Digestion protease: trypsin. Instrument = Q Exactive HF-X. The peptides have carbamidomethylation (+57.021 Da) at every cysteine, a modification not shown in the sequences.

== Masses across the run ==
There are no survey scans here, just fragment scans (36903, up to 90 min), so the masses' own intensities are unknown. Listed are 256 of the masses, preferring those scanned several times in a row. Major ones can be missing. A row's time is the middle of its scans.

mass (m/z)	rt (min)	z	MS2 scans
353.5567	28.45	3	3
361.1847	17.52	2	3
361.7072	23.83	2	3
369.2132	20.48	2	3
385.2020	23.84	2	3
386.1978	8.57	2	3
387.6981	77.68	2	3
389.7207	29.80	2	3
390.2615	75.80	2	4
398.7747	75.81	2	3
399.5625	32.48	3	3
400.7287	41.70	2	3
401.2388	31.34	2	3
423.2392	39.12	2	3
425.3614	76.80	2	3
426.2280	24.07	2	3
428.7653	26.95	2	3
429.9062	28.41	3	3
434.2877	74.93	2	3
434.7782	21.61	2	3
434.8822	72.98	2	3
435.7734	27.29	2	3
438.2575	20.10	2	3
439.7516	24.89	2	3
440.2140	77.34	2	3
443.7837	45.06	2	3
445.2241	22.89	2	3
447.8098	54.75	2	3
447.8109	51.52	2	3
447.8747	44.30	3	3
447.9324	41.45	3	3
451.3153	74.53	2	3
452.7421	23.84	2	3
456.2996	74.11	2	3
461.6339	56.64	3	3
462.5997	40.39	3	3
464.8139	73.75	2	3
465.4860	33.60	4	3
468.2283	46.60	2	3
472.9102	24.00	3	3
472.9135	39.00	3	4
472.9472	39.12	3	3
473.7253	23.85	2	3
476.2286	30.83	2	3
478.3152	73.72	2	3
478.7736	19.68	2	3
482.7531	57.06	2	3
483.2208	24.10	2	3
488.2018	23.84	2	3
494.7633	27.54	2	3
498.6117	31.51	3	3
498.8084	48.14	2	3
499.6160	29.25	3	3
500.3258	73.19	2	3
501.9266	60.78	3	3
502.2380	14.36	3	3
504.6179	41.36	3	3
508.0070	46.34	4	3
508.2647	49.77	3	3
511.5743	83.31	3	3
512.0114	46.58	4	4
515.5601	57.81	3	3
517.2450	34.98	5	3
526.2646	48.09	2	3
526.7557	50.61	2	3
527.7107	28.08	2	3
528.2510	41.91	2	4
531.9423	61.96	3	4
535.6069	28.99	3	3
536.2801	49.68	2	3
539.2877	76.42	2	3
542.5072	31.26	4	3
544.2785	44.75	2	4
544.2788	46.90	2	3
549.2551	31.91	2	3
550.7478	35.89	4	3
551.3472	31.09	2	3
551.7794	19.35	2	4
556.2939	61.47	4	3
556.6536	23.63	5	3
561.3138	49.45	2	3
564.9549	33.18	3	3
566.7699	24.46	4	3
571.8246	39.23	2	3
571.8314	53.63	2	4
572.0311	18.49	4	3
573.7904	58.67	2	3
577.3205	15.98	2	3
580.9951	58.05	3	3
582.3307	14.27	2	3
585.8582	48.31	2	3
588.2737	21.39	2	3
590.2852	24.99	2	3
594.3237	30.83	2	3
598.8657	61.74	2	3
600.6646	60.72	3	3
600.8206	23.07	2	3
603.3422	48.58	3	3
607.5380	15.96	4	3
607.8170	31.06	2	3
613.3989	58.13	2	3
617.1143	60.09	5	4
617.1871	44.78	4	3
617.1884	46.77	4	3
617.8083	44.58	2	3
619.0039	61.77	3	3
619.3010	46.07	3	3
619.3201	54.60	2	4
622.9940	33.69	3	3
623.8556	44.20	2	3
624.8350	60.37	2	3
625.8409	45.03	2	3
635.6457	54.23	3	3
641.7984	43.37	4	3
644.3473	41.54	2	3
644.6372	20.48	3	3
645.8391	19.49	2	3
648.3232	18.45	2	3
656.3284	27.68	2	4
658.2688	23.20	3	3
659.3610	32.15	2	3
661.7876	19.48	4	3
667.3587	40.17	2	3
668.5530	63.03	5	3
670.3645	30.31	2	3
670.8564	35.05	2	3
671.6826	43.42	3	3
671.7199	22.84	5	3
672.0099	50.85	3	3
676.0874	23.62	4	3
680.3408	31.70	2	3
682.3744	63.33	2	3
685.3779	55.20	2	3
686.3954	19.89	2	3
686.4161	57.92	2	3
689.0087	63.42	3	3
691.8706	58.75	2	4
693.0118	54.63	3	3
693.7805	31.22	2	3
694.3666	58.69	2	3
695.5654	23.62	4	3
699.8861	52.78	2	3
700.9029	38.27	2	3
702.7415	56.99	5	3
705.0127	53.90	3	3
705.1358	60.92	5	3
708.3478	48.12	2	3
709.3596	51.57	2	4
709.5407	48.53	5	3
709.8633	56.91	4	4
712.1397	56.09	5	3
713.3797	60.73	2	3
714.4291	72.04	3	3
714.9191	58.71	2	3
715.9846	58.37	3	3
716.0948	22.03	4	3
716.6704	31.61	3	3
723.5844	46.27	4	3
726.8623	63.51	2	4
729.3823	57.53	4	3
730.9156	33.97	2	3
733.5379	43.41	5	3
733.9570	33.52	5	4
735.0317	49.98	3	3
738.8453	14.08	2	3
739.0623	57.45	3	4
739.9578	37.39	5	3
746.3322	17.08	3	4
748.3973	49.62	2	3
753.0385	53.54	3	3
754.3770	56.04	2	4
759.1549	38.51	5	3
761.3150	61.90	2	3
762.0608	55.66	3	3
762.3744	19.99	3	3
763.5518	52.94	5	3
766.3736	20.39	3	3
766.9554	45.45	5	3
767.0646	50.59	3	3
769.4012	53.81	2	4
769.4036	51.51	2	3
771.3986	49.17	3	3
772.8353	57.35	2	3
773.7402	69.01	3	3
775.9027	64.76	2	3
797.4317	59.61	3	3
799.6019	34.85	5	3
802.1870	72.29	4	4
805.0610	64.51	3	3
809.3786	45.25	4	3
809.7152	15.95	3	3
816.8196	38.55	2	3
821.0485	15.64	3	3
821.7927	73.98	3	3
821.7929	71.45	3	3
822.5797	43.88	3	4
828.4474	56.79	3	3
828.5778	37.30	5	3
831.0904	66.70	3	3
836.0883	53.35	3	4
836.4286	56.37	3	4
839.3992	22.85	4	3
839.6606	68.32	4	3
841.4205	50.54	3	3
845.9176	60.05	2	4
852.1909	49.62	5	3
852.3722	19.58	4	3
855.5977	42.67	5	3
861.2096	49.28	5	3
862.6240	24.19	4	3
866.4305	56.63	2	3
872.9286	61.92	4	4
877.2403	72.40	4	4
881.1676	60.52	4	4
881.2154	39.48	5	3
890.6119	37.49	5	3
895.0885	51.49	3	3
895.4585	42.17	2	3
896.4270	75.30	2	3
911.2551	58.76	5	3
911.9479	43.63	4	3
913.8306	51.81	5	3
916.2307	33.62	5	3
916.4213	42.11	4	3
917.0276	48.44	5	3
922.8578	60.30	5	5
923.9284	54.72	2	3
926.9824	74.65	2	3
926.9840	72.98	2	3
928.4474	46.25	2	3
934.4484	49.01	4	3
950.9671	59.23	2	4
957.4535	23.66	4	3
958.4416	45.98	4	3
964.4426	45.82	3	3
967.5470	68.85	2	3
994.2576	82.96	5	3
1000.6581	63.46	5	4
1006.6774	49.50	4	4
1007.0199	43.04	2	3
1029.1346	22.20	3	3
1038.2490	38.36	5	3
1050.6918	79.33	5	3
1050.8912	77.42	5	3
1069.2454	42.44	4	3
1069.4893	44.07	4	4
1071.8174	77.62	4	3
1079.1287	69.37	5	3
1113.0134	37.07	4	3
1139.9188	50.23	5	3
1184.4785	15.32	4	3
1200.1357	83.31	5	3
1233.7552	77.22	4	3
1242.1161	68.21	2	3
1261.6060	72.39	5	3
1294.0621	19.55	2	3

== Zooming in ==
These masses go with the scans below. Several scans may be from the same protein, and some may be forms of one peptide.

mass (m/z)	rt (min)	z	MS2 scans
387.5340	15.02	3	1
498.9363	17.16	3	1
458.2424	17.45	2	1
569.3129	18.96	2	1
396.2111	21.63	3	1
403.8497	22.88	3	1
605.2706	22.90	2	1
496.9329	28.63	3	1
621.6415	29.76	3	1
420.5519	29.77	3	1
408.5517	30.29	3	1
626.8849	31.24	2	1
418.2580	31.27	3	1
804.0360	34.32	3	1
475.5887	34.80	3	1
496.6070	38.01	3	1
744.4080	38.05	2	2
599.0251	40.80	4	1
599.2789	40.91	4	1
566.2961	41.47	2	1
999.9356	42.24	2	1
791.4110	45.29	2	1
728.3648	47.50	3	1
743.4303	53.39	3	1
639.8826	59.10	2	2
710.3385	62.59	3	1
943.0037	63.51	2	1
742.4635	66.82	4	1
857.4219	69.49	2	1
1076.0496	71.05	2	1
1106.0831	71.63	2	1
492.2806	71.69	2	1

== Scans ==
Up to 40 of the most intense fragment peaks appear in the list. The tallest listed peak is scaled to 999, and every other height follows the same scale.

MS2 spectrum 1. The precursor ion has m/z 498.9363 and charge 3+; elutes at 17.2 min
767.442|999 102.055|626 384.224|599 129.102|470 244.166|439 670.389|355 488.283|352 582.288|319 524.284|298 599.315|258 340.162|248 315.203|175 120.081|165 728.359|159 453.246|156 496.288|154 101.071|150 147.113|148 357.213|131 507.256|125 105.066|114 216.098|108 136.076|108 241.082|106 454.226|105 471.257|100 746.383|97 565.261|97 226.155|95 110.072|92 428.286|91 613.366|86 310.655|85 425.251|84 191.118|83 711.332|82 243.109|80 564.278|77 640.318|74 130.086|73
Peptide: KLDNQEPGGQIAPK (confidence 0.99)
Fragment annotation:
767.442|999[y8] 102.055|626[immonium E] 384.224|599[y8^2] 129.102|470[y1-H2O] 244.166|439[y2] 670.389|355[y7] 488.283|352[n/a] 582.288|319[b5-NH3] 524.284|298[int. PGGQIA] 599.315|258[b5] 340.162|248[int. PGGQ] 315.203|175[y3] 120.081|165[n/a] 728.359|159[b6] 453.246|156[b4-H2O] 496.288|154[n/a] 101.071|150[immonium Q] 147.113|148[y1] 357.213|131[b3] 507.256|125[n/a] 105.066|114[n/a] 216.098|108[n/a] 136.076|108[n/a] 241.082|106[n/a] 454.226|105[b4-NH3] 471.257|100[b4] 746.383|97[n/a] 565.261|97[n/a] 226.155|95[y2-H2O] 110.072|92[n/a] 428.286|91[y4] 613.366|86[y6] 310.655|85[n/a] 425.251|84[n/a] 191.118|83[n/a] 711.332|82[b6-NH3] 243.109|80[int. NQ] 564.278|77[n/a] 640.318|74[n/a] 130.086|73[y1-NH3]

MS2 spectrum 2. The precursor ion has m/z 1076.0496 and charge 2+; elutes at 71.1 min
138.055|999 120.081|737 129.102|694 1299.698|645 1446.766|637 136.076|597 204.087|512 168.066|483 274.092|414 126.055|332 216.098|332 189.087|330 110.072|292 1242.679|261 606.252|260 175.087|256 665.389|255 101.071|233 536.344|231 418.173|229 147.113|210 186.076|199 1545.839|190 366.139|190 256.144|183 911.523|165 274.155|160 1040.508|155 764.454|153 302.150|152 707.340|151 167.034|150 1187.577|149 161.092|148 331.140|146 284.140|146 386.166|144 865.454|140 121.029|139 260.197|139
Peptide: TSSQW[+15.9949]VFGPAYFVEYLIK (confidence 0.75)
Fragment annotation:
138.055|999[n/a] 120.081|737[immonium F] 129.102|694[y1-H2O] 1299.698|645[y11] 1446.766|637[y12] 136.076|597[immonium Y] 204.087|512[n/a] 168.066|483[n/a] 274.092|414[n/a] 126.055|332[n/a] 216.098|332[int. SQ] 189.087|330[b2] 110.072|292[n/a] 1242.679|261[y10] 606.252|260[b5] 175.087|256[n/a] 665.389|255[y5] 101.071|233[immonium Q] 536.344|231[y4] 418.173|229[int. SQW[+15.9949]] 147.113|210[y1] 186.076|199[n/a] 1545.839|190[y13] 366.139|190[n/a] 256.144|183[n/a] 911.523|165[y7] 274.155|160[int. W[+15.9949]V-CO] 1040.508|155[n/a] 764.454|153[y6] 302.150|152[int. W[+15.9949]V] 707.340|151[int. PAYFVE] 167.034|150[n/a] 1187.577|149[n/a] 161.092|148[a2] 331.140|146[int. QW[+15.9949]] 284.140|146[n/a] 386.166|144[b4-H2O] 865.454|140[y14-H2O^2] 121.029|139[n/a] 260.197|139[y2]

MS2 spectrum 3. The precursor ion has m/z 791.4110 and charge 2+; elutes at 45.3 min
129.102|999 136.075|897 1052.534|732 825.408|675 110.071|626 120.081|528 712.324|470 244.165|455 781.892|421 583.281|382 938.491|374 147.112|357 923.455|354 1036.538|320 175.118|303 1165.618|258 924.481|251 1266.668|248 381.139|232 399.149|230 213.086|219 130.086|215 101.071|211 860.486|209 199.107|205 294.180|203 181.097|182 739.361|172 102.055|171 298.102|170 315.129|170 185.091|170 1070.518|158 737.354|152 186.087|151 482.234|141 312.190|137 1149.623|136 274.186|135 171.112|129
Peptide: YAPTILSVANQYNK (confidence 0.85)
Fragment annotation:
129.102|999[y1-H2O] 136.075|897[immonium Y] 1052.534|732[n/a] 825.408|675[n/a] 110.071|626[n/a] 120.081|528[n/a] 712.324|470[n/a] 244.165|455[n/a] 781.892|421[n/a] 583.281|382[n/a] 938.491|374[n/a] 147.112|357[y1] 923.455|354[y8] 1036.538|320[y9] 175.118|303[n/a] 1165.618|258[n/a] 924.481|251[n/a] 1266.668|248[n/a] 381.139|232[n/a] 399.149|230[n/a] 213.086|219[n/a] 130.086|215[y1-NH3] 101.071|211[immonium Q] 860.486|209[n/a] 199.107|205[n/a] 294.180|203[n/a] 181.097|182[n/a] 739.361|172[n/a] 102.055|171[n/a] 298.102|170[n/a] 315.129|170[n/a] 185.091|170[n/a] 1070.518|158[n/a] 737.354|152[y6] 186.087|151[n/a] 482.234|141[n/a] 312.190|137[n/a] 1149.623|136[y10] 274.186|135[n/a] 171.112|129[n/a]

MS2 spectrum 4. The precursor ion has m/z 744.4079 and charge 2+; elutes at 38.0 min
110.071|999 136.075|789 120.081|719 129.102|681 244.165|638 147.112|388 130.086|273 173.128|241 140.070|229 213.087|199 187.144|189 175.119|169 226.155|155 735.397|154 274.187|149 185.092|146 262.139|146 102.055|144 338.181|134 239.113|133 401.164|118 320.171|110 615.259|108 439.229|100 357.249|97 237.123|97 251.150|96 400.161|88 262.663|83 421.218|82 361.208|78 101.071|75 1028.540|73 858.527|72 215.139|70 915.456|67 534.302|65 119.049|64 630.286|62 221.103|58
Peptide: ISEYHLTALVVDK (confidence 0.99)
Fragment annotation:
110.071|999[immonium H] 136.075|789[immonium Y] 120.081|719[n/a] 129.102|681[y1-H2O] 244.165|638[n/a] 147.112|388[y1] 130.086|273[y1-NH3] 173.128|241[a2] 140.070|229[n/a] 213.087|199[n/a] 187.144|189[int. LT-CO] 175.119|169[n/a] 226.155|155[n/a] 735.397|154[precursor-H2O^2] 274.187|149[n/a] 185.092|146[n/a] 262.139|146[y2] 102.055|144[immonium E] 338.181|134[n/a] 239.113|133[n/a] 401.164|118[n/a] 320.171|110[n/a] 615.259|108[n/a] 439.229|100[n/a] 357.249|97[n/a] 237.123|97[n/a] 251.150|96[int. HL] 400.161|88[n/a] 262.663|83[n/a] 421.218|82[n/a] 361.208|78[y3] 101.071|75[n/a] 1028.540|73[b9] 858.527|72[y8] 215.139|70[int. LT] 915.456|67[b8] 534.302|65[n/a] 119.049|64[n/a] 630.286|62[b5] 221.103|58[n/a]

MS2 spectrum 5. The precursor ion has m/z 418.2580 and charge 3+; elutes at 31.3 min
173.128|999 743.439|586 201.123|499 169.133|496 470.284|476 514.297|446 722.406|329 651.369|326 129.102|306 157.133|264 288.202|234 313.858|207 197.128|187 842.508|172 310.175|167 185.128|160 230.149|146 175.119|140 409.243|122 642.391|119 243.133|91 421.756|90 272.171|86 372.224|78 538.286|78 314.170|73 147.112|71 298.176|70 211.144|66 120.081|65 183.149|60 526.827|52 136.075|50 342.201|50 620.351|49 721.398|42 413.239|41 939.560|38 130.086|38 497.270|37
Peptide: SLLPVTKPEIR (confidence 0.99)
Fragment annotation:
173.128|999[a2] 743.439|586[y6] 201.123|499[b2] 169.133|496[int. PV-CO] 470.284|476[y8^2] 514.297|446[y4] 722.406|329[n/a] 651.369|326[n/a] 129.102|306[n/a] 157.133|264[n/a] 288.202|234[y2] 313.858|207[y8^3] 197.128|187[int. PV] 842.508|172[y7] 310.175|167[n/a] 185.128|160[n/a] 230.149|146[int. TK] 175.119|140[y1] 409.243|122[n/a] 642.391|119[y5] 243.133|91[int. EI] 421.756|90[y7^2] 272.171|86[n/a] 372.224|78[y6^2] 538.286|78[n/a] 314.170|73[n/a] 147.112|71[n/a] 298.176|70[int. PVT] 211.144|66[int. LP] 120.081|65[n/a] 183.149|60[int. LP-CO] 526.827|52[y9^2] 136.075|50[n/a] 342.201|50[n/a] 620.351|49[n/a] 721.398|42[n/a] 413.239|41[n/a] 939.560|38[y8] 130.086|38[n/a] 497.270|37[y4-NH3]

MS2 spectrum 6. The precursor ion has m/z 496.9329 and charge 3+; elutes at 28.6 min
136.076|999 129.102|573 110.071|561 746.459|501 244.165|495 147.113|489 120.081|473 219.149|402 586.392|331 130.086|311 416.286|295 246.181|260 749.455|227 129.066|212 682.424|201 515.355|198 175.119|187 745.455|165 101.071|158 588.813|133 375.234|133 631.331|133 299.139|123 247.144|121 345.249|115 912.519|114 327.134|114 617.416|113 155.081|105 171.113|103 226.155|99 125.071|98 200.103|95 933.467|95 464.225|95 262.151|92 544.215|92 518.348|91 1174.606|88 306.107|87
Peptide: [+42.0106]-APQTHYYAVAVVK (confidence 0.99)
Fragment annotation:
136.076|999[immonium Y] 129.102|573[y1-H2O] 110.071|561[immonium H] 746.459|501[n/a] 244.165|495[n/a] 147.113|489[y1] 120.081|473[n/a] 219.149|402[n/a] 586.392|331[y6] 130.086|311[y1-NH3] 416.286|295[y4] 246.181|260[y2] 749.455|227[y7] 129.066|212[n/a] 682.424|201[n/a] 515.355|198[y5] 175.119|187[n/a] 745.455|165[n/a] 101.071|158[immonium Q] 588.813|133[n/a] 375.234|133[y7^2] 631.331|133[y11-NH3^2] 299.139|123[int. YY-CO] 247.144|121[n/a] 345.249|115[y3] 912.519|114[y8] 327.134|114[int. YY] 617.416|113[n/a] 155.081|105[n/a] 171.113|103[int. AV] 226.155|99[n/a] 125.071|98[n/a] 200.103|95[n/a] 933.467|95[n/a] 464.225|95[int. PQTH] 262.151|92[n/a] 544.215|92[n/a] 518.348|91[n/a] 1174.606|88[n/a] 306.107|87[n/a]

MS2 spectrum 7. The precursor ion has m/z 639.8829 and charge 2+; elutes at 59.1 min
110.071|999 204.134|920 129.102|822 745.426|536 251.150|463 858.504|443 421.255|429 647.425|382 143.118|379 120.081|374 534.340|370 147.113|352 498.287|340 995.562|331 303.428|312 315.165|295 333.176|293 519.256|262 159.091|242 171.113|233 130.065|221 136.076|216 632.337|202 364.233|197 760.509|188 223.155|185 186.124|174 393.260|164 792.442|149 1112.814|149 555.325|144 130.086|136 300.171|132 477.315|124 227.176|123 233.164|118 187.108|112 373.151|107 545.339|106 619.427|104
Peptide: GLLHLLLWEGK (confidence 0.99)
Fragment annotation:
110.071|999[immonium H] 204.134|920[y2] 129.102|822[y1-H2O] 745.426|536[y6] 251.150|463[int. LH] 858.504|443[y7] 421.255|429[b4] 647.425|382[b6] 143.118|379[a2] 120.081|374[n/a] 534.340|370[b5] 147.113|352[y1] 498.287|340[y8^2] 995.562|331[y8] 303.428|312[n/a] 315.165|295[y3-H2O] 333.176|293[y3] 519.256|262[y4] 159.091|242[immonium W] 171.113|233[b2] 130.065|221[n/a] 136.076|216[n/a] 632.337|202[y5] 364.233|197[int. LLH] 760.509|188[b7] 223.155|185[int. LH-CO] 186.124|174[y2-H2O] 393.260|164[a4] 792.442|149[n/a] 1112.814|149[n/a] 555.325|144[n/a] 130.086|136[y1-NH3] 300.171|132[int. LW] 477.315|124[int. LLHL] 227.176|123[int. LL] 233.164|118[n/a] 187.108|112[y2-NH3] 373.151|107[int. WEG] 545.339|106[n/a] 619.427|104[a6]

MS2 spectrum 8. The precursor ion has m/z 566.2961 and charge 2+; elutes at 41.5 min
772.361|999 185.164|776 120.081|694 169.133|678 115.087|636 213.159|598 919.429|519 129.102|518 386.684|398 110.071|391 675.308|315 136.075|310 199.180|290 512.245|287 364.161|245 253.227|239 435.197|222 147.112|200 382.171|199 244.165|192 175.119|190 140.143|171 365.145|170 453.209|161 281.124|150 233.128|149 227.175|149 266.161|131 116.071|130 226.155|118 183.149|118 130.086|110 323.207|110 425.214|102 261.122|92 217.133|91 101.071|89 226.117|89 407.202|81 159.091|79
Peptide: IVFPYSYSR (confidence 0.99)
Fragment annotation:
772.361|999[y6] 185.164|776[a2] 120.081|694[immonium F] 169.133|678[n/a] 115.087|636[n/a] 213.159|598[b2] 919.429|519[y7] 129.102|518[n/a] 386.684|398[y6^2] 110.071|391[n/a] 675.308|315[y5] 136.075|310[immonium Y] 199.180|290[n/a] 512.245|287[y4] 364.161|245[n/a] 253.227|239[n/a] 435.197|222[n/a] 147.112|200[n/a] 382.171|199[n/a] 244.165|192[n/a] 175.119|190[y1] 140.143|171[n/a] 365.145|170[n/a] 453.209|161[n/a] 281.124|150[n/a] 233.128|149[int. PY-CO] 227.175|149[n/a] 266.161|131[n/a] 116.071|130[n/a] 226.155|118[n/a] 183.149|118[n/a] 130.086|110[n/a] 323.207|110[n/a] 425.214|102[y3] 261.122|92[int. PY] 217.133|91[n/a] 101.071|89[n/a] 226.117|89[n/a] 407.202|81[y3-H2O] 159.091|79[n/a]

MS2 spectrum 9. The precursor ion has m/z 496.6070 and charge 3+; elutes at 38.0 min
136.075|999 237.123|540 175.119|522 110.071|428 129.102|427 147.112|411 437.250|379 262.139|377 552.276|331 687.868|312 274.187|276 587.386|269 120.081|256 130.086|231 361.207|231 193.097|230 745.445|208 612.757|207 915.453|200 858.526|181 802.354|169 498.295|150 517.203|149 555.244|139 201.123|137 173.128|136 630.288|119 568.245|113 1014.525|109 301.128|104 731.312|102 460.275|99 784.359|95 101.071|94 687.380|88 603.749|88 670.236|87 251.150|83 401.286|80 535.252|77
Same neutral mass as scan 4, in a different charge state and at about the same time. Recurring here: scan 4's b5, b8, y1, y2, y3 and y8.
Peptide: ISEYHLTALVVDK (confidence 0.99)
Fragment annotation:
136.075|999[immonium Y] 237.123|540[n/a] 175.119|522[n/a] 110.071|428[immonium H] 129.102|427[y1-H2O] 147.112|411[y1] 437.250|379[n/a] 262.139|377[y2] 552.276|331[n/a] 687.868|312[y12^2] 274.187|276[n/a] 587.386|269[n/a] 120.081|256[n/a] 130.086|231[y1-NH3] 361.207|231[y3] 193.097|230[n/a] 745.445|208[y7] 612.757|207[n/a] 915.453|200[b8] 858.526|181[y8] 802.354|169[n/a] 498.295|150[y9^2] 517.203|149[int. SEYH] 555.244|139[n/a] 201.123|137[b2] 173.128|136[a2] 630.288|119[b5] 568.245|113[n/a] 1014.525|109[n/a] 301.128|104[int. YH] 731.312|102[n/a] 460.275|99[y4] 784.359|95[n/a] 101.071|94[n/a] 687.380|88[n/a] 603.749|88[n/a] 670.236|87[n/a] 251.150|83[int. HL] 401.286|80[n/a] 535.252|77[n/a]

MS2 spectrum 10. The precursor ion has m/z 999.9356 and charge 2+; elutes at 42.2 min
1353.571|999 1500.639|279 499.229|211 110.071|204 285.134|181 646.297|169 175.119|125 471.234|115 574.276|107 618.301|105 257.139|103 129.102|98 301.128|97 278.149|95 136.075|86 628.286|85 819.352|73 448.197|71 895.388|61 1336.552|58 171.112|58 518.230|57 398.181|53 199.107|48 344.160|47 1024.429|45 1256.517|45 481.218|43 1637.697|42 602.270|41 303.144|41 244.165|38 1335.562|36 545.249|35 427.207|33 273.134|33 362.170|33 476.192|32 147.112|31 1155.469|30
Peptide: TPYHFPTMEFTENNDR (confidence 0.99)
Fragment annotation:
1353.571|999[y11] 1500.639|279[y12] 499.229|211[b4] 110.071|204[immonium H] 285.134|181[int. HF] 646.297|169[b5] 175.119|125[y1] 471.234|115[a4] 574.276|107[n/a] 618.301|105[a5] 257.139|103[int. HF-CO] 129.102|98[n/a] 301.128|97[int. YH] 278.149|95[n/a] 136.075|86[immonium Y] 628.286|85[b5-H2O] 819.352|73[y13^2] 448.197|71[int. YHF] 895.388|61[y7] 1336.552|58[y11-NH3] 171.112|58[a2] 518.230|57[y4] 398.181|53[int. PYH] 199.107|48[b2] 344.160|47[b3-H2O] 1024.429|45[y8] 1256.517|45[y10] 481.218|43[b4-H2O] 1637.697|42[y13] 602.270|41[n/a] 303.144|41[n/a] 244.165|38[n/a] 1335.562|36[y11-H2O] 545.249|35[int. PYHF] 427.207|33[n/a] 273.134|33[int. YH-CO] 362.170|33[b3] 476.192|32[n/a] 147.112|31[n/a] 1155.469|30[y9]

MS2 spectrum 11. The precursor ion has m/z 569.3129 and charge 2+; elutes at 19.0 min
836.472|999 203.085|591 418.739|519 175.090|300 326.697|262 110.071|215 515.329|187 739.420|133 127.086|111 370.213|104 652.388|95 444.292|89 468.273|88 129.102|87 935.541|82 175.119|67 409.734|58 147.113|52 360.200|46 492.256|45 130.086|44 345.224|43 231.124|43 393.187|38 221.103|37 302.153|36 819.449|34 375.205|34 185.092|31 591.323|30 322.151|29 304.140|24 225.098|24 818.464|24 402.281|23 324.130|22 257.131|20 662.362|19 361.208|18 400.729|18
Peptide: AMVPSHAVVAR (confidence 0.99)
Fragment annotation:
836.472|999[y8] 203.085|591[b2] 418.739|519[y8^2] 175.090|300[a2] 326.697|262[y6^2] 110.071|215[immonium H] 515.329|187[y5] 739.420|133[y7] 127.086|111[n/a] 370.213|104[y7^2] 652.388|95[y6] 444.292|89[y4] 468.273|88[y9^2] 129.102|87[n/a] 935.541|82[y9] 175.119|67[y1] 409.734|58[y8-H2O^2] 147.113|52[n/a] 360.200|46[n/a] 492.256|45[int. PSHAV] 130.086|44[n/a] 345.224|43[y3] 231.124|43[n/a] 393.187|38[int. PSHA] 221.103|37[n/a] 302.153|36[b3] 819.449|34[y8-NH3] 375.205|34[n/a] 185.092|31[int. PS] 591.323|30[int. PSHAVV] 322.151|29[int. PSH] 304.140|24[int. PSH-H2O] 225.098|24[int. SH] 818.464|24[y8-H2O] 402.281|23[n/a] 324.130|22[n/a] 257.131|20[n/a] 662.362|19[n/a] 361.208|18[y7-H2O^2] 400.729|18[n/a]

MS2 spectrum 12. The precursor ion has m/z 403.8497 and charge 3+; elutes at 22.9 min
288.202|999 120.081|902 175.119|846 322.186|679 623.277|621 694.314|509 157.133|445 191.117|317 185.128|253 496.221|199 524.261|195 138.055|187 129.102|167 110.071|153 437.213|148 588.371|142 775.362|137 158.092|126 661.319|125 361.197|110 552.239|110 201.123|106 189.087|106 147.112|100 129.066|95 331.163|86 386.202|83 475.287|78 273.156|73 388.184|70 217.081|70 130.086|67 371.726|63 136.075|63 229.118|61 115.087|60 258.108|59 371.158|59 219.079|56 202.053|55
Peptide: AFSENHYWR (confidence 0.90)
Fragment annotation:
288.202|999[n/a] 120.081|902[immonium F] 175.119|846[y1] 322.186|679[n/a] 623.277|621[n/a] 694.314|509[n/a] 157.133|445[n/a] 191.117|317[a2] 185.128|253[n/a] 496.221|199[y7^2] 524.261|195[y3] 138.055|187[n/a] 129.102|167[n/a] 110.071|153[immonium H] 437.213|148[n/a] 588.371|142[n/a] 775.362|137[y5] 158.092|126[y1-NH3] 661.319|125[y4] 361.197|110[y2] 552.239|110[n/a] 201.123|106[n/a] 189.087|106[n/a] 147.112|100[n/a] 129.066|95[n/a] 331.163|86[y4^2] 386.202|83[n/a] 475.287|78[n/a] 273.156|73[n/a] 388.184|70[y5^2] 217.081|70[n/a] 130.086|67[n/a] 371.726|63[n/a] 136.075|63[immonium Y] 229.118|61[n/a] 115.087|60[n/a] 258.108|59[n/a] 371.158|59[n/a] 219.079|56[n/a] 202.053|55[n/a]

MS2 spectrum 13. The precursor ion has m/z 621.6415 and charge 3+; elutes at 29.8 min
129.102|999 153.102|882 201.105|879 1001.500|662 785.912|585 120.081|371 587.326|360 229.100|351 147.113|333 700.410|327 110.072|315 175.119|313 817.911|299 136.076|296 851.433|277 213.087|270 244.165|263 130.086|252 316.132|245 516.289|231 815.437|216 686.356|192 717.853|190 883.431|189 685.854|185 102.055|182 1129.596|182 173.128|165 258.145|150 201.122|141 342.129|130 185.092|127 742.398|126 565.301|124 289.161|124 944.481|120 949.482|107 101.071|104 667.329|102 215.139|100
Peptide: PMSLTGM[+15.9949]KGEDLANINR (confidence 0.99)
Fragment annotation:
129.102|999[n/a] 153.102|882[n/a] 201.105|879[a2] 1001.500|662[y9] 785.912|585[y15-CH4SO^2] 120.081|371[n/a] 587.326|360[y5] 229.100|351[b2] 147.113|333[n/a] 700.410|327[y6] 110.072|315[n/a] 175.119|313[y1] 817.911|299[y15^2] 136.076|296[n/a] 851.433|277[y16-CH4SO^2] 213.087|270[n/a] 244.165|263[n/a] 130.086|252[n/a] 316.132|245[b3] 516.289|231[y4] 815.437|216[y7] 686.356|192[y13-CH4SO^2 13C] 717.853|190[y13^2] 883.431|189[y16^2] 685.854|185[y13-CH4SO^2] 102.055|182[immonium E] 1129.596|182[y10] 173.128|165[int. SL-CO] 258.145|150[n/a] 201.122|141[int. SL] 342.129|130[n/a] 185.092|127[n/a] 742.398|126[n/a] 565.301|124[y10^2] 289.161|124[y2] 944.481|120[y8] 949.482|107[n/a] 101.071|104[n/a] 667.329|102[y12^2] 215.139|100[int. LT]

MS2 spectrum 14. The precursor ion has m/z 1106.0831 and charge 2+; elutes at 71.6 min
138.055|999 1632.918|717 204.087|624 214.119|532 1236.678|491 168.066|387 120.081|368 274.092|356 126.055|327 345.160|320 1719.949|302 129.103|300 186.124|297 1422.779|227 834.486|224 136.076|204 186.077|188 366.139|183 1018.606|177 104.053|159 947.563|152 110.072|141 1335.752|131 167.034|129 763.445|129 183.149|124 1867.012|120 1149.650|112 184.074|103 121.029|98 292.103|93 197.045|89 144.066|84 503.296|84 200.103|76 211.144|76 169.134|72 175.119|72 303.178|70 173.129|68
Peptide: NVMFSPLSVSMALAFLSLGAR (confidence 0.99)
Fragment annotation:
138.055|999[n/a] 1632.918|717[y16] 204.087|624[n/a] 214.119|532[b2] 1236.678|491[y12] 168.066|387[n/a] 120.081|368[immonium F] 274.092|356[n/a] 126.055|327[n/a] 345.160|320[b3] 1719.949|302[y17] 129.103|300[n/a] 186.124|297[a2] 1422.779|227[y14] 834.486|224[y8] 136.076|204[n/a] 186.077|188[n/a] 366.139|183[n/a] 1018.606|177[y10] 104.053|159[immonium M] 947.563|152[y9] 110.072|141[n/a] 1335.752|131[y13] 167.034|129[n/a] 763.445|129[y7] 183.149|124[int. PL-CO] 1867.012|120[y18] 1149.650|112[y11] 184.074|103[n/a] 121.029|98[n/a] 292.103|93[n/a] 197.045|89[n/a] 144.066|84[n/a] 503.296|84[y5] 200.103|76[n/a] 211.144|76[int. PL] 169.134|72[n/a] 175.119|72[y1] 303.178|70[y3] 173.129|68[n/a]

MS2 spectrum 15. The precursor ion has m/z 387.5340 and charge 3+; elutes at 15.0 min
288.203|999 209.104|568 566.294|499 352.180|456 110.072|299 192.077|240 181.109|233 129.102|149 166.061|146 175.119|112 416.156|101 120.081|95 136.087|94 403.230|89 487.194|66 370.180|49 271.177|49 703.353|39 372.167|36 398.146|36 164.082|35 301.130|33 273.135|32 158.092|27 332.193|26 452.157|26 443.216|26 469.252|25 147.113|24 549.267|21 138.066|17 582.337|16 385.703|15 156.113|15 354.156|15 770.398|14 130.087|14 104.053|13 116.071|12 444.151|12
Peptide: FKN[+0.9840]GMLHGQK (confidence 0.90)
Fragment annotation:
288.203|999[n/a] 209.104|568[n/a] 566.294|499[n/a] 352.180|456[n/a] 110.072|299[immonium H] 192.077|240[n/a] 181.109|233[n/a] 129.102|149[y1-H2O] 166.061|146[n/a] 175.119|112[n/a] 416.156|101[n/a] 120.081|95[immonium F] 136.087|94[n/a] 403.230|89[n/a] 487.194|66[n/a] 370.180|49[n/a] 271.177|49[n/a] 703.353|39[n/a] 372.167|36[n/a] 398.146|36[n/a] 164.082|35[n/a] 301.130|33[n/a] 273.135|32[n/a] 158.092|27[n/a] 332.193|26[y3] 452.157|26[n/a] 443.216|26[y8^2] 469.252|25[y4] 147.113|24[y1] 549.267|21[n/a] 138.066|17[n/a] 582.337|16[y5] 385.703|15[y7^2] 156.113|15[n/a] 354.156|15[n/a] 770.398|14[y7] 130.087|14[y1-NH3] 104.053|13[immonium M] 116.071|12[n/a] 444.151|12[n/a]

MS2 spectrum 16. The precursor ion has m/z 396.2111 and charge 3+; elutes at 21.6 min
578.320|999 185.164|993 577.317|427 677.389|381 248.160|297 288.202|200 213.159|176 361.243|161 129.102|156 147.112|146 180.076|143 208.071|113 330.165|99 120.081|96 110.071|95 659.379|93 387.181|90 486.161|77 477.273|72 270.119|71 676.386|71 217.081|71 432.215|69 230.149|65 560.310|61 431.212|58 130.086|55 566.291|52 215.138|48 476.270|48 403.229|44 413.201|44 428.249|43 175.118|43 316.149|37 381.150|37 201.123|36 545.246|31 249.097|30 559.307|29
Peptide: KVEALTFQHN (confidence 0.50)
Fragment annotation:
578.320|999[n/a] 185.164|993[n/a] 577.317|427[n/a] 677.389|381[n/a] 248.160|297[n/a] 288.202|200[n/a] 213.159|176[n/a] 361.243|161[n/a] 129.102|156[n/a] 147.112|146[n/a] 180.076|143[n/a] 208.071|113[n/a] 330.165|99[n/a] 120.081|96[immonium F] 110.071|95[immonium H] 659.379|93[n/a] 387.181|90[n/a] 486.161|77[n/a] 477.273|72[n/a] 270.119|71[y2] 676.386|71[n/a] 217.081|71[n/a] 432.215|69[n/a] 230.149|65[n/a] 560.310|61[n/a] 431.212|58[n/a] 130.086|55[n/a] 566.291|52[n/a] 215.138|48[n/a] 476.270|48[n/a] 403.229|44[n/a] 413.201|44[n/a] 428.249|43[b4] 175.118|43[n/a] 316.149|37[n/a] 381.150|37[y3-NH3] 201.123|36[n/a] 545.246|31[y4] 249.097|30[n/a] 559.307|29[n/a]

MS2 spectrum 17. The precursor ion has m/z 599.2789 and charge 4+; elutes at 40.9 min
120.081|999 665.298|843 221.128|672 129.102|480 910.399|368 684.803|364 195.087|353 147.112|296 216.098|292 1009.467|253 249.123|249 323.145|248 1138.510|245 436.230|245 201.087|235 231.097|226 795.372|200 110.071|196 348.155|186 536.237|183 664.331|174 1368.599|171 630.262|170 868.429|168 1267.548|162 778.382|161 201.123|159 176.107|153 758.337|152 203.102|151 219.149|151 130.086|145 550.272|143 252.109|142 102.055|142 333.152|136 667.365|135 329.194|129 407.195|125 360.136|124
Peptide: GHGAINDLTFTEEVDMKEMEK (confidence 0.99)
Fragment annotation:
120.081|999[immonium F] 665.298|843[b7] 221.128|672[int. TF-CO] 129.102|480[y1-H2O] 910.399|368[y7] 684.803|364[y11^2] 195.087|353[b2] 147.112|296[y1] 216.098|292[n/a] 1009.467|253[y8] 249.123|249[int. TF] 323.145|248[b4] 1138.510|245[y9] 436.230|245[b5] 201.087|235[n/a] 231.097|226[int. TE] 795.372|200[y6] 110.071|196[immonium H] 348.155|186[n/a] 536.237|183[y4] 664.331|174[y5] 1368.599|171[y11] 630.262|170[n/a] 868.429|168[n/a] 1267.548|162[y10] 778.382|161[b8] 201.123|159[n/a] 176.107|153[n/a] 758.337|152[y12^2] 203.102|151[int. TE-CO] 219.149|151[n/a] 130.086|145[y1-NH3] 550.272|143[b6] 252.109|142[b3] 102.055|142[immonium E] 333.152|136[b7^2] 667.365|135[n/a] 329.194|129[n/a] 407.195|125[y3] 360.136|124[n/a]

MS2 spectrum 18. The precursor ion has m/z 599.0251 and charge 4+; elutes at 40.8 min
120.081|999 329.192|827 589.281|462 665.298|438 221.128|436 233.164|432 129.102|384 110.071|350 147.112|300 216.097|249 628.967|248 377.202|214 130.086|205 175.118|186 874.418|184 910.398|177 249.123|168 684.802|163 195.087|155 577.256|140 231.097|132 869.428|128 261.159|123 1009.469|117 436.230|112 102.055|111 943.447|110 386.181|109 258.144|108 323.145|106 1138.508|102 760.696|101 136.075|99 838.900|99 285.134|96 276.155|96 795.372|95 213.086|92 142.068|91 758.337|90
Peptide: none found

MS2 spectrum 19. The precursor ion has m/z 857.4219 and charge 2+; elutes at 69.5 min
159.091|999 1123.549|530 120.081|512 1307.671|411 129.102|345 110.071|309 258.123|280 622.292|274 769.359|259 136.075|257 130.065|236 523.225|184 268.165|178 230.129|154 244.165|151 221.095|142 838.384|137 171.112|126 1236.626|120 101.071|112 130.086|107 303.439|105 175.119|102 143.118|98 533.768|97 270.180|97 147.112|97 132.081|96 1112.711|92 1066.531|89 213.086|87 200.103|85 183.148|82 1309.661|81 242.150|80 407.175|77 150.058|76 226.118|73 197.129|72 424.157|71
Peptide: HDGNVVFSPLGLAWAM (confidence 0.99)
Fragment annotation:
159.091|999[immonium W] 1123.549|530[b11] 120.081|512[immonium F] 1307.671|411[b13] 129.102|345[n/a] 110.071|309[immonium H] 258.123|280[int. AW] 622.292|274[b6] 769.359|259[b7] 136.075|257[n/a] 130.065|236[n/a] 523.225|184[b5] 268.165|178[int. PLG] 230.129|154[int. AW-CO] 244.165|151[n/a] 221.095|142[y2] 838.384|137[b8-H2O] 171.112|126[int. LG] 1236.626|120[b12] 101.071|112[n/a] 130.086|107[n/a] 303.439|105[n/a] 175.119|102[n/a] 143.118|98[int. LG-CO] 533.768|97[b10^2] 270.180|97[n/a] 147.112|97[n/a] 132.081|96[n/a] 1112.711|92[n/a] 1066.531|89[b10] 213.086|87[n/a] 200.103|85[n/a] 183.148|82[n/a] 1309.661|81[n/a] 242.150|80[int. GLA] 407.175|77[y3] 150.058|76[y1] 226.118|73[n/a] 197.129|72[n/a] 424.157|71[b4]

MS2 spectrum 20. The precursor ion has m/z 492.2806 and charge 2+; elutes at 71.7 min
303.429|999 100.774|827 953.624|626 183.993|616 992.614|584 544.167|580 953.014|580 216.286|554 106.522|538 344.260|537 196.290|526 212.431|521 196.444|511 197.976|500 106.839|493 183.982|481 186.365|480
Peptide: none found

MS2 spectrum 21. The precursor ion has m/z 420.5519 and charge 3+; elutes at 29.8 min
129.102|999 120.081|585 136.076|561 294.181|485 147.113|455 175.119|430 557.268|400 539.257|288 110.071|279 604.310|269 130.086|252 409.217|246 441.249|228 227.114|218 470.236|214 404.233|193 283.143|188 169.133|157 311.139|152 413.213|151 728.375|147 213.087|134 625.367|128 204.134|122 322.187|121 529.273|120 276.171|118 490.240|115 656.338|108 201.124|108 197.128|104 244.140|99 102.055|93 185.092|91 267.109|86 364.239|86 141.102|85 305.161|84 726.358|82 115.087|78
Peptide: SRPESVYFFK (confidence 0.99)
Fragment annotation:
129.102|999[y1-H2O] 120.081|585[immonium F] 136.076|561[immonium Y] 294.181|485[y2] 147.113|455[y1] 175.119|430[n/a] 557.268|400[b5] 539.257|288[b5-H2O] 110.071|279[n/a] 604.310|269[y4] 130.086|252[y1-NH3] 409.217|246[n/a] 441.249|228[y3] 227.114|218[b2-NH3] 470.236|214[b4] 404.233|193[n/a] 283.143|188[int. YF-CO] 169.133|157[n/a] 311.139|152[int. YF] 413.213|151[n/a] 728.375|147[n/a] 213.087|134[n/a] 625.367|128[n/a] 204.134|122[n/a] 322.187|121[n/a] 529.273|120[a5] 276.171|118[y2-H2O] 490.240|115[n/a] 656.338|108[b6] 201.124|108[n/a] 197.128|104[n/a] 244.140|99[b2] 102.055|93[immonium E] 185.092|91[n/a] 267.109|86[n/a] 364.239|86[n/a] 141.102|85[n/a] 305.161|84[n/a] 726.358|82[n/a] 115.087|78[n/a]

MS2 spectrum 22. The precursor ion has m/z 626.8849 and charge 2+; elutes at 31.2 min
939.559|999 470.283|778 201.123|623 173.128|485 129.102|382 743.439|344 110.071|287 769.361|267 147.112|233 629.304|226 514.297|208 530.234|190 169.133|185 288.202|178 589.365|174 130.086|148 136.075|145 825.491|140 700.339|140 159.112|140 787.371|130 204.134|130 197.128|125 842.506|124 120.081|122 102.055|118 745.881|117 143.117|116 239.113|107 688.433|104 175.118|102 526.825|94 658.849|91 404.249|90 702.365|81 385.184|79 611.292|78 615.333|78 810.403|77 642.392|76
The same neutral mass as scan 5, at another charge and at about the same time. Shared peaks include scan 5's y2, y4, y5, y6, y7, y8, y8^2 and y9^2.
Peptide: SLLPVTKPEIR (confidence 0.99)
Fragment annotation:
939.559|999[y8] 470.283|778[y8^2] 201.123|623[b2] 173.128|485[a2] 129.102|382[n/a] 743.439|344[y6] 110.071|287[n/a] 769.361|267[n/a] 147.112|233[n/a] 629.304|226[n/a] 514.297|208[y4] 530.234|190[n/a] 169.133|185[int. PV-CO] 288.202|178[y2] 589.365|174[n/a] 130.086|148[n/a] 136.075|145[n/a] 825.491|140[n/a] 700.339|140[n/a] 159.112|140[n/a] 787.371|130[n/a] 204.134|130[n/a] 197.128|125[int. PV] 842.506|124[y7] 120.081|122[n/a] 102.055|118[immonium E] 745.881|117[n/a] 143.117|116[n/a] 239.113|107[n/a] 688.433|104[n/a] 175.118|102[y1] 526.825|94[y9^2] 658.849|91[n/a] 404.249|90[n/a] 702.365|81[n/a] 385.184|79[n/a] 611.292|78[n/a] 615.333|78[n/a] 810.403|77[n/a] 642.392|76[y5]

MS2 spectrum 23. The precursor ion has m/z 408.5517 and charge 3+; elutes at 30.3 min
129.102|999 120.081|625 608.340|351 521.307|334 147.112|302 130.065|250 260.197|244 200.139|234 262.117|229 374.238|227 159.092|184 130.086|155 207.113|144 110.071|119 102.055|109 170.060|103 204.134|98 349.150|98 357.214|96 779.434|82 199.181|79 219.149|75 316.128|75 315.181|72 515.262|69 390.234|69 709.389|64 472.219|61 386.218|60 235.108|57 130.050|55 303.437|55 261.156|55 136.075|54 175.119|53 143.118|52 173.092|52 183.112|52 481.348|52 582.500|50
Peptide: AKWETSFNLK (confidence 0.99)
Fragment annotation:
129.102|999[y1-H2O] 120.081|625[immonium F] 608.340|351[y5] 521.307|334[y4] 147.112|302[y1] 130.065|250[n/a] 260.197|244[y2] 200.139|234[b2] 262.117|229[int. FN] 374.238|227[y3] 159.092|184[immonium W] 130.086|155[y1-NH3] 207.113|144[int. SF-CO] 110.071|119[n/a] 102.055|109[immonium E] 170.060|103[n/a] 204.134|98[n/a] 349.150|98[int. SFN] 357.214|96[y3-NH3] 779.434|82[n/a] 199.181|79[n/a] 219.149|75[n/a] 316.128|75[int. WE] 315.181|72[int. KW] 515.262|69[b4] 390.234|69[n/a] 709.389|64[y6] 472.219|61[n/a] 386.218|60[b3] 235.108|57[int. SF] 130.050|55[n/a] 303.437|55[n/a] 261.156|55[y4^2] 136.075|54[n/a] 175.119|53[n/a] 143.118|52[n/a] 173.092|52[n/a] 183.112|52[b2-NH3] 481.348|52[n/a] 582.500|50[n/a]

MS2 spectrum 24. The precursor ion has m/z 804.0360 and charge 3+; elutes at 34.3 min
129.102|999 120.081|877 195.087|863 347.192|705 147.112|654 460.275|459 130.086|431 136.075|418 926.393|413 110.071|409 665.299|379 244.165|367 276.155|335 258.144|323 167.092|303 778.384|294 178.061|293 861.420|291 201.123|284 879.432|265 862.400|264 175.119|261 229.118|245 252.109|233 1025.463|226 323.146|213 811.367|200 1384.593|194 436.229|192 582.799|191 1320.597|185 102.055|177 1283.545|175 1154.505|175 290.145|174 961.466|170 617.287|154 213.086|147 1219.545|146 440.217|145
Relative to scan 17, the neutral mass is about 16.00 Da heavier. The peaks in common include scan 17's b2, b3, b4, b5, b7, b8 and y1. Moved by the same mass: that scan's y6 to 811.367, y7 to 926.393, y8 to 1025.463, y9 to 1154.505, y10 to 1283.545.
Peptide: GHGAINDLTFTEEVDM[+15.9949]KEMEK (confidence 0.80); or GHGAINDLTFTEEVDMKEM[+15.9949]EK (confidence 0.15)
Fragment annotation, assuming the first:
129.102|999[y1-H2O] 120.081|877[immonium F] 195.087|863[b2] 347.192|705[n/a] 147.112|654[y1] 460.275|459[n/a] 130.086|431[y1-NH3] 136.075|418[n/a] 926.393|413[y7] 110.071|409[immonium H] 665.299|379[b7] 244.165|367[n/a] 276.155|335[y2] 258.144|323[y2-H2O] 167.092|303[a2] 778.384|294[b8] 178.061|293[n/a] 861.420|291[b9-H2O] 201.123|284[int. DL-CO] 879.432|265[b9] 862.400|264[b9-NH3] 175.119|261[n/a] 229.118|245[int. DL] 252.109|233[b3] 1025.463|226[y8] 323.146|213[b4] 811.367|200[y6] 1384.593|194[y11] 436.229|192[b5] 582.799|191[n/a] 1320.597|185[y11-CH4SO] 102.055|177[immonium E] 1283.545|175[y10] 1154.505|175[y9] 290.145|174[n/a] 961.466|170[y8-CH4SO] 617.287|154[n/a] 213.086|147[n/a] 1219.545|146[y10-CH4SO] 440.217|145[b9^2]

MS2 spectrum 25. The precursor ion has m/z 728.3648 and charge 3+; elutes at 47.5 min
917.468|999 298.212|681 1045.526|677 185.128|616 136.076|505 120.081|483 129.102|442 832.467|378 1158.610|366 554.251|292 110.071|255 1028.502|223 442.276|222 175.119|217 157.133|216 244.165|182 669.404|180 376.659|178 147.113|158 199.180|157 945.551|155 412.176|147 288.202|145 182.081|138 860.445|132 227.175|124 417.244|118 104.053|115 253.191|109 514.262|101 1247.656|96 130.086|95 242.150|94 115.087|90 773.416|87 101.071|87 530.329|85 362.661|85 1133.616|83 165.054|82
Peptide: NSHEFHAINGMIYNLPGLR (confidence 0.99)
Fragment annotation:
917.468|999[n/a] 298.212|681[n/a] 1045.526|677[n/a] 185.128|616[n/a] 136.076|505[immonium Y] 120.081|483[immonium F] 129.102|442[n/a] 832.467|378[y7] 1158.610|366[n/a] 554.251|292[b10^2] 110.071|255[immonium H] 1028.502|223[n/a] 442.276|222[y4] 175.119|217[y1] 157.133|216[n/a] 244.165|182[n/a] 669.404|180[y6] 376.659|178[b6^2] 147.113|158[n/a] 199.180|157[n/a] 945.551|155[y8] 412.176|147[b7^2] 288.202|145[y2] 182.081|138[n/a] 860.445|132[n/a] 227.175|124[n/a] 417.244|118[n/a] 104.053|115[immonium M] 253.191|109[n/a] 514.262|101[n/a] 1247.656|96[y11] 130.086|95[n/a] 242.150|94[n/a] 115.087|90[n/a] 773.416|87[n/a] 101.071|87[n/a] 530.329|85[n/a] 362.661|85[n/a] 1133.616|83[y10] 165.054|82[n/a]

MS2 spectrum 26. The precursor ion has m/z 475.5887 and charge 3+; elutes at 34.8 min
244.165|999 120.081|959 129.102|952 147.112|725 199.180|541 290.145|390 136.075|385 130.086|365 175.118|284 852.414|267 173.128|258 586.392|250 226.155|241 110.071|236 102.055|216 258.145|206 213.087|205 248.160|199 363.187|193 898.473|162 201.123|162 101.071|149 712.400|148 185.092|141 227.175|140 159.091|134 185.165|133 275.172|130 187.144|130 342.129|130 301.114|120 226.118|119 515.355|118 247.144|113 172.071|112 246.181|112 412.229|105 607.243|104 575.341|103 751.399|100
Peptide: ILNGEWHLVSEK (confidence 0.99)
Fragment annotation:
244.165|999[n/a] 120.081|959[n/a] 129.102|952[y1-H2O] 147.112|725[y1] 199.180|541[a2] 290.145|390[n/a] 136.075|385[n/a] 130.086|365[y1-NH3] 175.118|284[n/a] 852.414|267[n/a] 173.128|258[n/a] 586.392|250[n/a] 226.155|241[n/a] 110.071|236[immonium H] 102.055|216[immonium E] 258.145|206[y2-H2O] 213.087|205[n/a] 248.160|199[n/a] 363.187|193[y3] 898.473|162[y7] 201.123|162[n/a] 101.071|149[n/a] 712.400|148[y6] 185.092|141[n/a] 227.175|140[b2] 159.091|134[immonium W] 185.165|133[n/a] 275.172|130[n/a] 187.144|130[n/a] 342.129|130[n/a] 301.114|120[int. NGE] 226.118|119[n/a] 515.355|118[n/a] 247.144|113[n/a] 172.071|112[n/a] 246.181|112[n/a] 412.229|105[n/a] 607.243|104[n/a] 575.341|103[y5] 751.399|100[n/a]

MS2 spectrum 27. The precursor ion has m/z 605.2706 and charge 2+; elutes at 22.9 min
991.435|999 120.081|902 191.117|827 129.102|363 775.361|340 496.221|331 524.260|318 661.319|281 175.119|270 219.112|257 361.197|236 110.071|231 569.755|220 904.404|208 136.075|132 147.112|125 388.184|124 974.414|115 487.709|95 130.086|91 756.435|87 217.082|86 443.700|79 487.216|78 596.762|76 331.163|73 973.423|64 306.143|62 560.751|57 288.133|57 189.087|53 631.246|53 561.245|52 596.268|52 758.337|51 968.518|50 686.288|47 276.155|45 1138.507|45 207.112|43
The same neutral mass as scan 12, in a different charge state and at about the same time. Shared peaks include scan 12's y1, y2, y3, y4, y4^2, y5, y5^2 and y7^2.
Peptide: AFSENHYWR (confidence 0.90)
Fragment annotation:
991.435|999[y7] 120.081|902[immonium F] 191.117|827[a2] 129.102|363[n/a] 775.361|340[y5] 496.221|331[y7^2] 524.260|318[y3] 661.319|281[y4] 175.119|270[y1] 219.112|257[b2] 361.197|236[y2] 110.071|231[immonium H] 569.755|220[y8^2] 904.404|208[y6] 136.075|132[immonium Y] 147.112|125[n/a] 388.184|124[y5^2] 974.414|115[y7-NH3] 487.709|95[y7-NH3^2] 130.086|91[n/a] 756.435|87[n/a] 217.082|86[int. SE] 443.700|79[y6-H2O^2] 487.216|78[y7-H2O^2] 596.762|76[precursor-NH3^2] 331.163|73[y4^2] 973.423|64[y7-H2O] 306.143|62[b3] 560.751|57[y8-H2O^2] 288.133|57[b3-H2O] 189.087|53[int. SE-CO] 631.246|53[n/a] 561.245|52[y8-NH3^2] 596.268|52[precursor-H2O^2] 758.337|51[y5-NH3] 968.518|50[n/a] 686.288|47[b6] 276.155|45[n/a] 1138.507|45[y8] 207.112|43[n/a]

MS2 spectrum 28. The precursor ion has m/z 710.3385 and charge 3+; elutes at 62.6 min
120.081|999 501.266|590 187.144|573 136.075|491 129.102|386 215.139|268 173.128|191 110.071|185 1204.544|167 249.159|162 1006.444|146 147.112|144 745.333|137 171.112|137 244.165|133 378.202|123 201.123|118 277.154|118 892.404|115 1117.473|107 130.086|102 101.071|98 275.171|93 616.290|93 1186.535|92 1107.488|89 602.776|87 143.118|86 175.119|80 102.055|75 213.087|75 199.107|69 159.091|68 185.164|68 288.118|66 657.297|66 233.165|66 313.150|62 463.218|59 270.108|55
Peptide: TLYLADTFPTNFEDPEGAK (confidence 0.99)
Fragment annotation:
120.081|999[immonium F] 501.266|590[y5] 187.144|573[a2] 136.075|491[immonium Y] 129.102|386[y1-H2O] 215.139|268[b2] 173.128|191[n/a] 110.071|185[n/a] 1204.544|167[y11] 249.159|162[int. LY-CO] 1006.444|146[y9] 147.112|144[y1] 745.333|137[y7] 171.112|137[int. PT-CO] 244.165|133[n/a] 378.202|123[b3] 201.123|118[y2-NH3] 277.154|118[int. LY] 892.404|115[y8] 1117.473|107[n/a] 130.086|102[y1-NH3] 101.071|98[n/a] 275.171|93[y3] 616.290|93[y6] 1186.535|92[y11-H2O] 1107.488|89[y10] 602.776|87[y11^2] 143.118|86[n/a] 175.119|80[n/a] 102.055|75[immonium E] 213.087|75[int. DP] 199.107|69[int. PT] 159.091|68[n/a] 185.164|68[n/a] 288.118|66[int. ADT] 657.297|66[n/a] 233.165|66[n/a] 313.150|62[int. PTN] 463.218|59[int. YLAD] 270.108|55[int. ADT-H2O]

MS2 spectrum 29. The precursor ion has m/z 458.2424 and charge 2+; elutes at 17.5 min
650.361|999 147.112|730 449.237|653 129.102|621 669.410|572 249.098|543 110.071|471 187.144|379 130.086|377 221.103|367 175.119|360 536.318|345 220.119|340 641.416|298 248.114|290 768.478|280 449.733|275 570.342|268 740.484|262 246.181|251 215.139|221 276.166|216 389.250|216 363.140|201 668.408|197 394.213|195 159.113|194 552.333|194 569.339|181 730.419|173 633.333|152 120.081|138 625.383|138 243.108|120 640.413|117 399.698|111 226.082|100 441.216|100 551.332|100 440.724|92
Peptide: QHNFLTR (confidence 0.99)
Fragment annotation:
650.361|999[y5] 147.112|730[n/a] 449.237|653[precursor-H2O^2] 129.102|621[n/a] 669.410|572[n/a] 249.098|543[b2-NH3] 110.071|471[immonium H] 187.144|379[int. LT-CO] 130.086|377[n/a] 221.103|367[n/a] 175.119|360[y1] 536.318|345[y4] 220.119|340[n/a] 641.416|298[n/a] 248.114|290[b2-H2O] 768.478|280[n/a] 449.733|275[precursor-NH3^2] 570.342|268[n/a] 740.484|262[n/a] 246.181|251[n/a] 215.139|221[int. LT] 276.166|216[y2] 389.250|216[y3] 363.140|201[b3-NH3] 668.408|197[n/a] 394.213|195[y6^2] 159.113|194[n/a] 552.333|194[n/a] 569.339|181[n/a] 730.419|173[n/a] 633.333|152[y5-NH3] 120.081|138[immonium F] 625.383|138[n/a] 243.108|120[n/a] 640.413|117[n/a] 399.698|111[n/a] 226.082|100[n/a] 441.216|100[n/a] 551.332|100[n/a] 440.724|92[n/a]

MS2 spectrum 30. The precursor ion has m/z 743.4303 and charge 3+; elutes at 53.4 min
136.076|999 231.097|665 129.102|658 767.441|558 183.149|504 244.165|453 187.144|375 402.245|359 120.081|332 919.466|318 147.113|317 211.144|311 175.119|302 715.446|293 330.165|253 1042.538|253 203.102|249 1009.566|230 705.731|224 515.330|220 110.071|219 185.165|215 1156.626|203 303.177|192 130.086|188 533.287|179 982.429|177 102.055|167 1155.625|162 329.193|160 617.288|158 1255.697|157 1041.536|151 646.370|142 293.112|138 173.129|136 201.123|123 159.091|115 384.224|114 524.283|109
Against scan 1, the neutral mass is about 733.48 Da heavier. Recurring here: that scan's y1, y2, y8 and y8^2.
Peptide: LPPLSLLKLDNQEPGGQIAPK (confidence 0.60)
Fragment annotation:
136.076|999[n/a] 231.097|665[n/a] 129.102|658[y1-H2O] 767.441|558[y8] 183.149|504[a2] 244.165|453[y2] 187.144|375[n/a] 402.245|359[n/a] 120.081|332[n/a] 919.466|318[n/a] 147.113|317[y1] 211.144|311[b2] 175.119|302[n/a] 715.446|293[n/a] 330.165|253[n/a] 1042.538|253[n/a] 203.102|249[n/a] 1009.566|230[y19^2] 705.731|224[y20^3] 515.330|220[n/a] 110.071|219[n/a] 185.165|215[n/a] 1156.626|203[n/a] 303.177|192[n/a] 130.086|188[y1-NH3] 533.287|179[n/a] 982.429|177[n/a] 102.055|167[immonium E] 1155.625|162[n/a] 329.193|160[n/a] 617.288|158[n/a] 1255.697|157[n/a] 1041.536|151[n/a] 646.370|142[n/a] 293.112|138[n/a] 173.129|136[n/a] 201.123|123[n/a] 159.091|115[n/a] 384.224|114[y8^2] 524.283|109[int. PGGQIA]

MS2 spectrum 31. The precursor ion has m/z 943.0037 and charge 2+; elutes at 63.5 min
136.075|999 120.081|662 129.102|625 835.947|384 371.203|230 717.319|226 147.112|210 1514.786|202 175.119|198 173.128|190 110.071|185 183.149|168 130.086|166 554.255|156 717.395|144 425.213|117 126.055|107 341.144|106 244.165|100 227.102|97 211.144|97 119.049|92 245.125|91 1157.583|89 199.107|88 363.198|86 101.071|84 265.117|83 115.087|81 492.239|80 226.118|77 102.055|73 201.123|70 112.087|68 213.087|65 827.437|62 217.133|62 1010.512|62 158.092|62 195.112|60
Peptide: VDRPFLFIIYEETSR (confidence 0.90)
Fragment annotation:
136.075|999[immonium Y] 120.081|662[immonium F] 129.102|625[n/a] 835.947|384[y13^2] 371.203|230[b3] 717.319|226[n/a] 147.112|210[n/a] 1514.786|202[y12] 175.119|198[y1] 173.128|190[n/a] 110.071|185[n/a] 183.149|168[n/a] 130.086|166[n/a] 554.255|156[n/a] 717.395|144[n/a] 425.213|117[n/a] 126.055|107[n/a] 341.144|106[n/a] 244.165|100[n/a] 227.102|97[n/a] 211.144|97[n/a] 119.049|92[n/a] 245.125|91[y2-NH3] 1157.583|89[y9] 199.107|88[n/a] 363.198|86[y3] 101.071|84[n/a] 265.117|83[n/a] 115.087|81[n/a] 492.239|80[y4] 226.118|77[n/a] 102.055|73[immonium E] 201.123|70[n/a] 112.087|68[immonium R-NH3] 213.087|65[n/a] 827.437|62[y13-NH3^2] 217.133|62[n/a] 1010.512|62[y8] 158.092|62[y1-NH3] 195.112|60[n/a]

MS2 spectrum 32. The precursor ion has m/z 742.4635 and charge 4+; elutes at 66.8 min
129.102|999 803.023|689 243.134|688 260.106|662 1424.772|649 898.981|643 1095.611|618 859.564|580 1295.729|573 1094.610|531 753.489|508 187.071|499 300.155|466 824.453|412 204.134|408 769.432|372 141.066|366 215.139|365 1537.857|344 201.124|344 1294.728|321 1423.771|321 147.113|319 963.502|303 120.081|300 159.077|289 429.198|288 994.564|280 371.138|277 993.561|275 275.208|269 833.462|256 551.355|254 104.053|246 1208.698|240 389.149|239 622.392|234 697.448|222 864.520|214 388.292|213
Peptide: IIVRVNRPFLIAIVLKDTQSIIFLGK (confidence 0.60)
Fragment annotation:
129.102|999[y1-H2O] 803.023|689[b14^2] 243.134|688[n/a] 260.106|662[n/a] 1424.772|649[n/a] 898.981|643[n/a] 1095.611|618[n/a] 859.564|580[b15^2] 1295.729|573[n/a] 1094.610|531[n/a] 753.489|508[b13^2] 187.071|499[n/a] 300.155|466[n/a] 824.453|412[n/a] 204.134|408[y2] 769.432|372[n/a] 141.066|366[n/a] 215.139|365[n/a] 1537.857|344[n/a] 201.124|344[n/a] 1294.728|321[n/a] 1423.771|321[n/a] 147.113|319[y1] 963.502|303[n/a] 120.081|300[immonium F] 159.077|289[n/a] 429.198|288[n/a] 994.564|280[n/a] 371.138|277[n/a] 993.561|275[n/a] 275.208|269[n/a] 833.462|256[n/a] 551.355|254[n/a] 104.053|246[n/a] 1208.698|240[n/a] 389.149|239[n/a] 622.392|234[n/a] 697.448|222[n/a] 864.520|214[n/a] 388.292|213[n/a]
Likely interfering peptide: ADLEMQIESLTEELAYLKK, 3+, precursor 742.06. Ions: 187.071 is b2, 275.208 is y2, 300.155 is b3, 388.292 is y3, 429.198 is b4, 551.355 is y4, 622.392 is y5, 864.520 is y7, 993.561 is y8, 1094.610 is y9, 1294.728 is y11, 1423.771 is y12

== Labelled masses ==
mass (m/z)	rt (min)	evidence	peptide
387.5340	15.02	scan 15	FKN[+0.9840]GMLHGQK
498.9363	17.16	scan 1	KLDNQEPGGQIAPK
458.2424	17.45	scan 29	QHNFLTR
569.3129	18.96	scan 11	AMVPSHAVVAR
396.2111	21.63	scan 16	KVEALTFQHN (only a guess)
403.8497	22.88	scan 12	AFSENHYWR
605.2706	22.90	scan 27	AFSENHYWR
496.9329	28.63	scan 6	[+42.0106]-APQTHYYAVAVVK
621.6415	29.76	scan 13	PMSLTGM[+15.9949]KGEDLANINR
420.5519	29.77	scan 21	SRPESVYFFK
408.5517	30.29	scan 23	AKWETSFNLK
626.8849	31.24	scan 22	SLLPVTKPEIR
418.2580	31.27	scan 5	SLLPVTKPEIR
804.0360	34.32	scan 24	GHGAINDLTFTEEVDM[+15.9949]KEMEK (site uncertain)
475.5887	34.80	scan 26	ILNGEWHLVSEK
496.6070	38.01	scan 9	ISEYHLTALVVDK
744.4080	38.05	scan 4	ISEYHLTALVVDK
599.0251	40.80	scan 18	not assigned
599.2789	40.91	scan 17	GHGAINDLTFTEEVDMKEMEK
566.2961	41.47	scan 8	IVFPYSYSR
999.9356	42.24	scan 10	TPYHFPTMEFTENNDR
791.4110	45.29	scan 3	YAPTILSVANQYNK
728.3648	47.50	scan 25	NSHEFHAINGMIYNLPGLR
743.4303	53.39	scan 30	LPPLSLLKLDNQEPGGQIAPK (uncertain)
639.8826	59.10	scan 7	GLLHLLLWEGK
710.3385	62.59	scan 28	TLYLADTFPTNFEDPEGAK
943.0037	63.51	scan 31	VDRPFLFIIYEETSR
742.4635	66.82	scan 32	IIVRVNRPFLIAIVLKDTQSIIFLGK (uncertain)
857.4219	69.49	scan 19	HDGNVVFSPLGLAWAM
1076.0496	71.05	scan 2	TSSQW[+15.9949]VFGPAYFVEYLIK (uncertain)
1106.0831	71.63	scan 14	NVMFSPLSVSMALAFLSLGAR
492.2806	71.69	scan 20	not assigned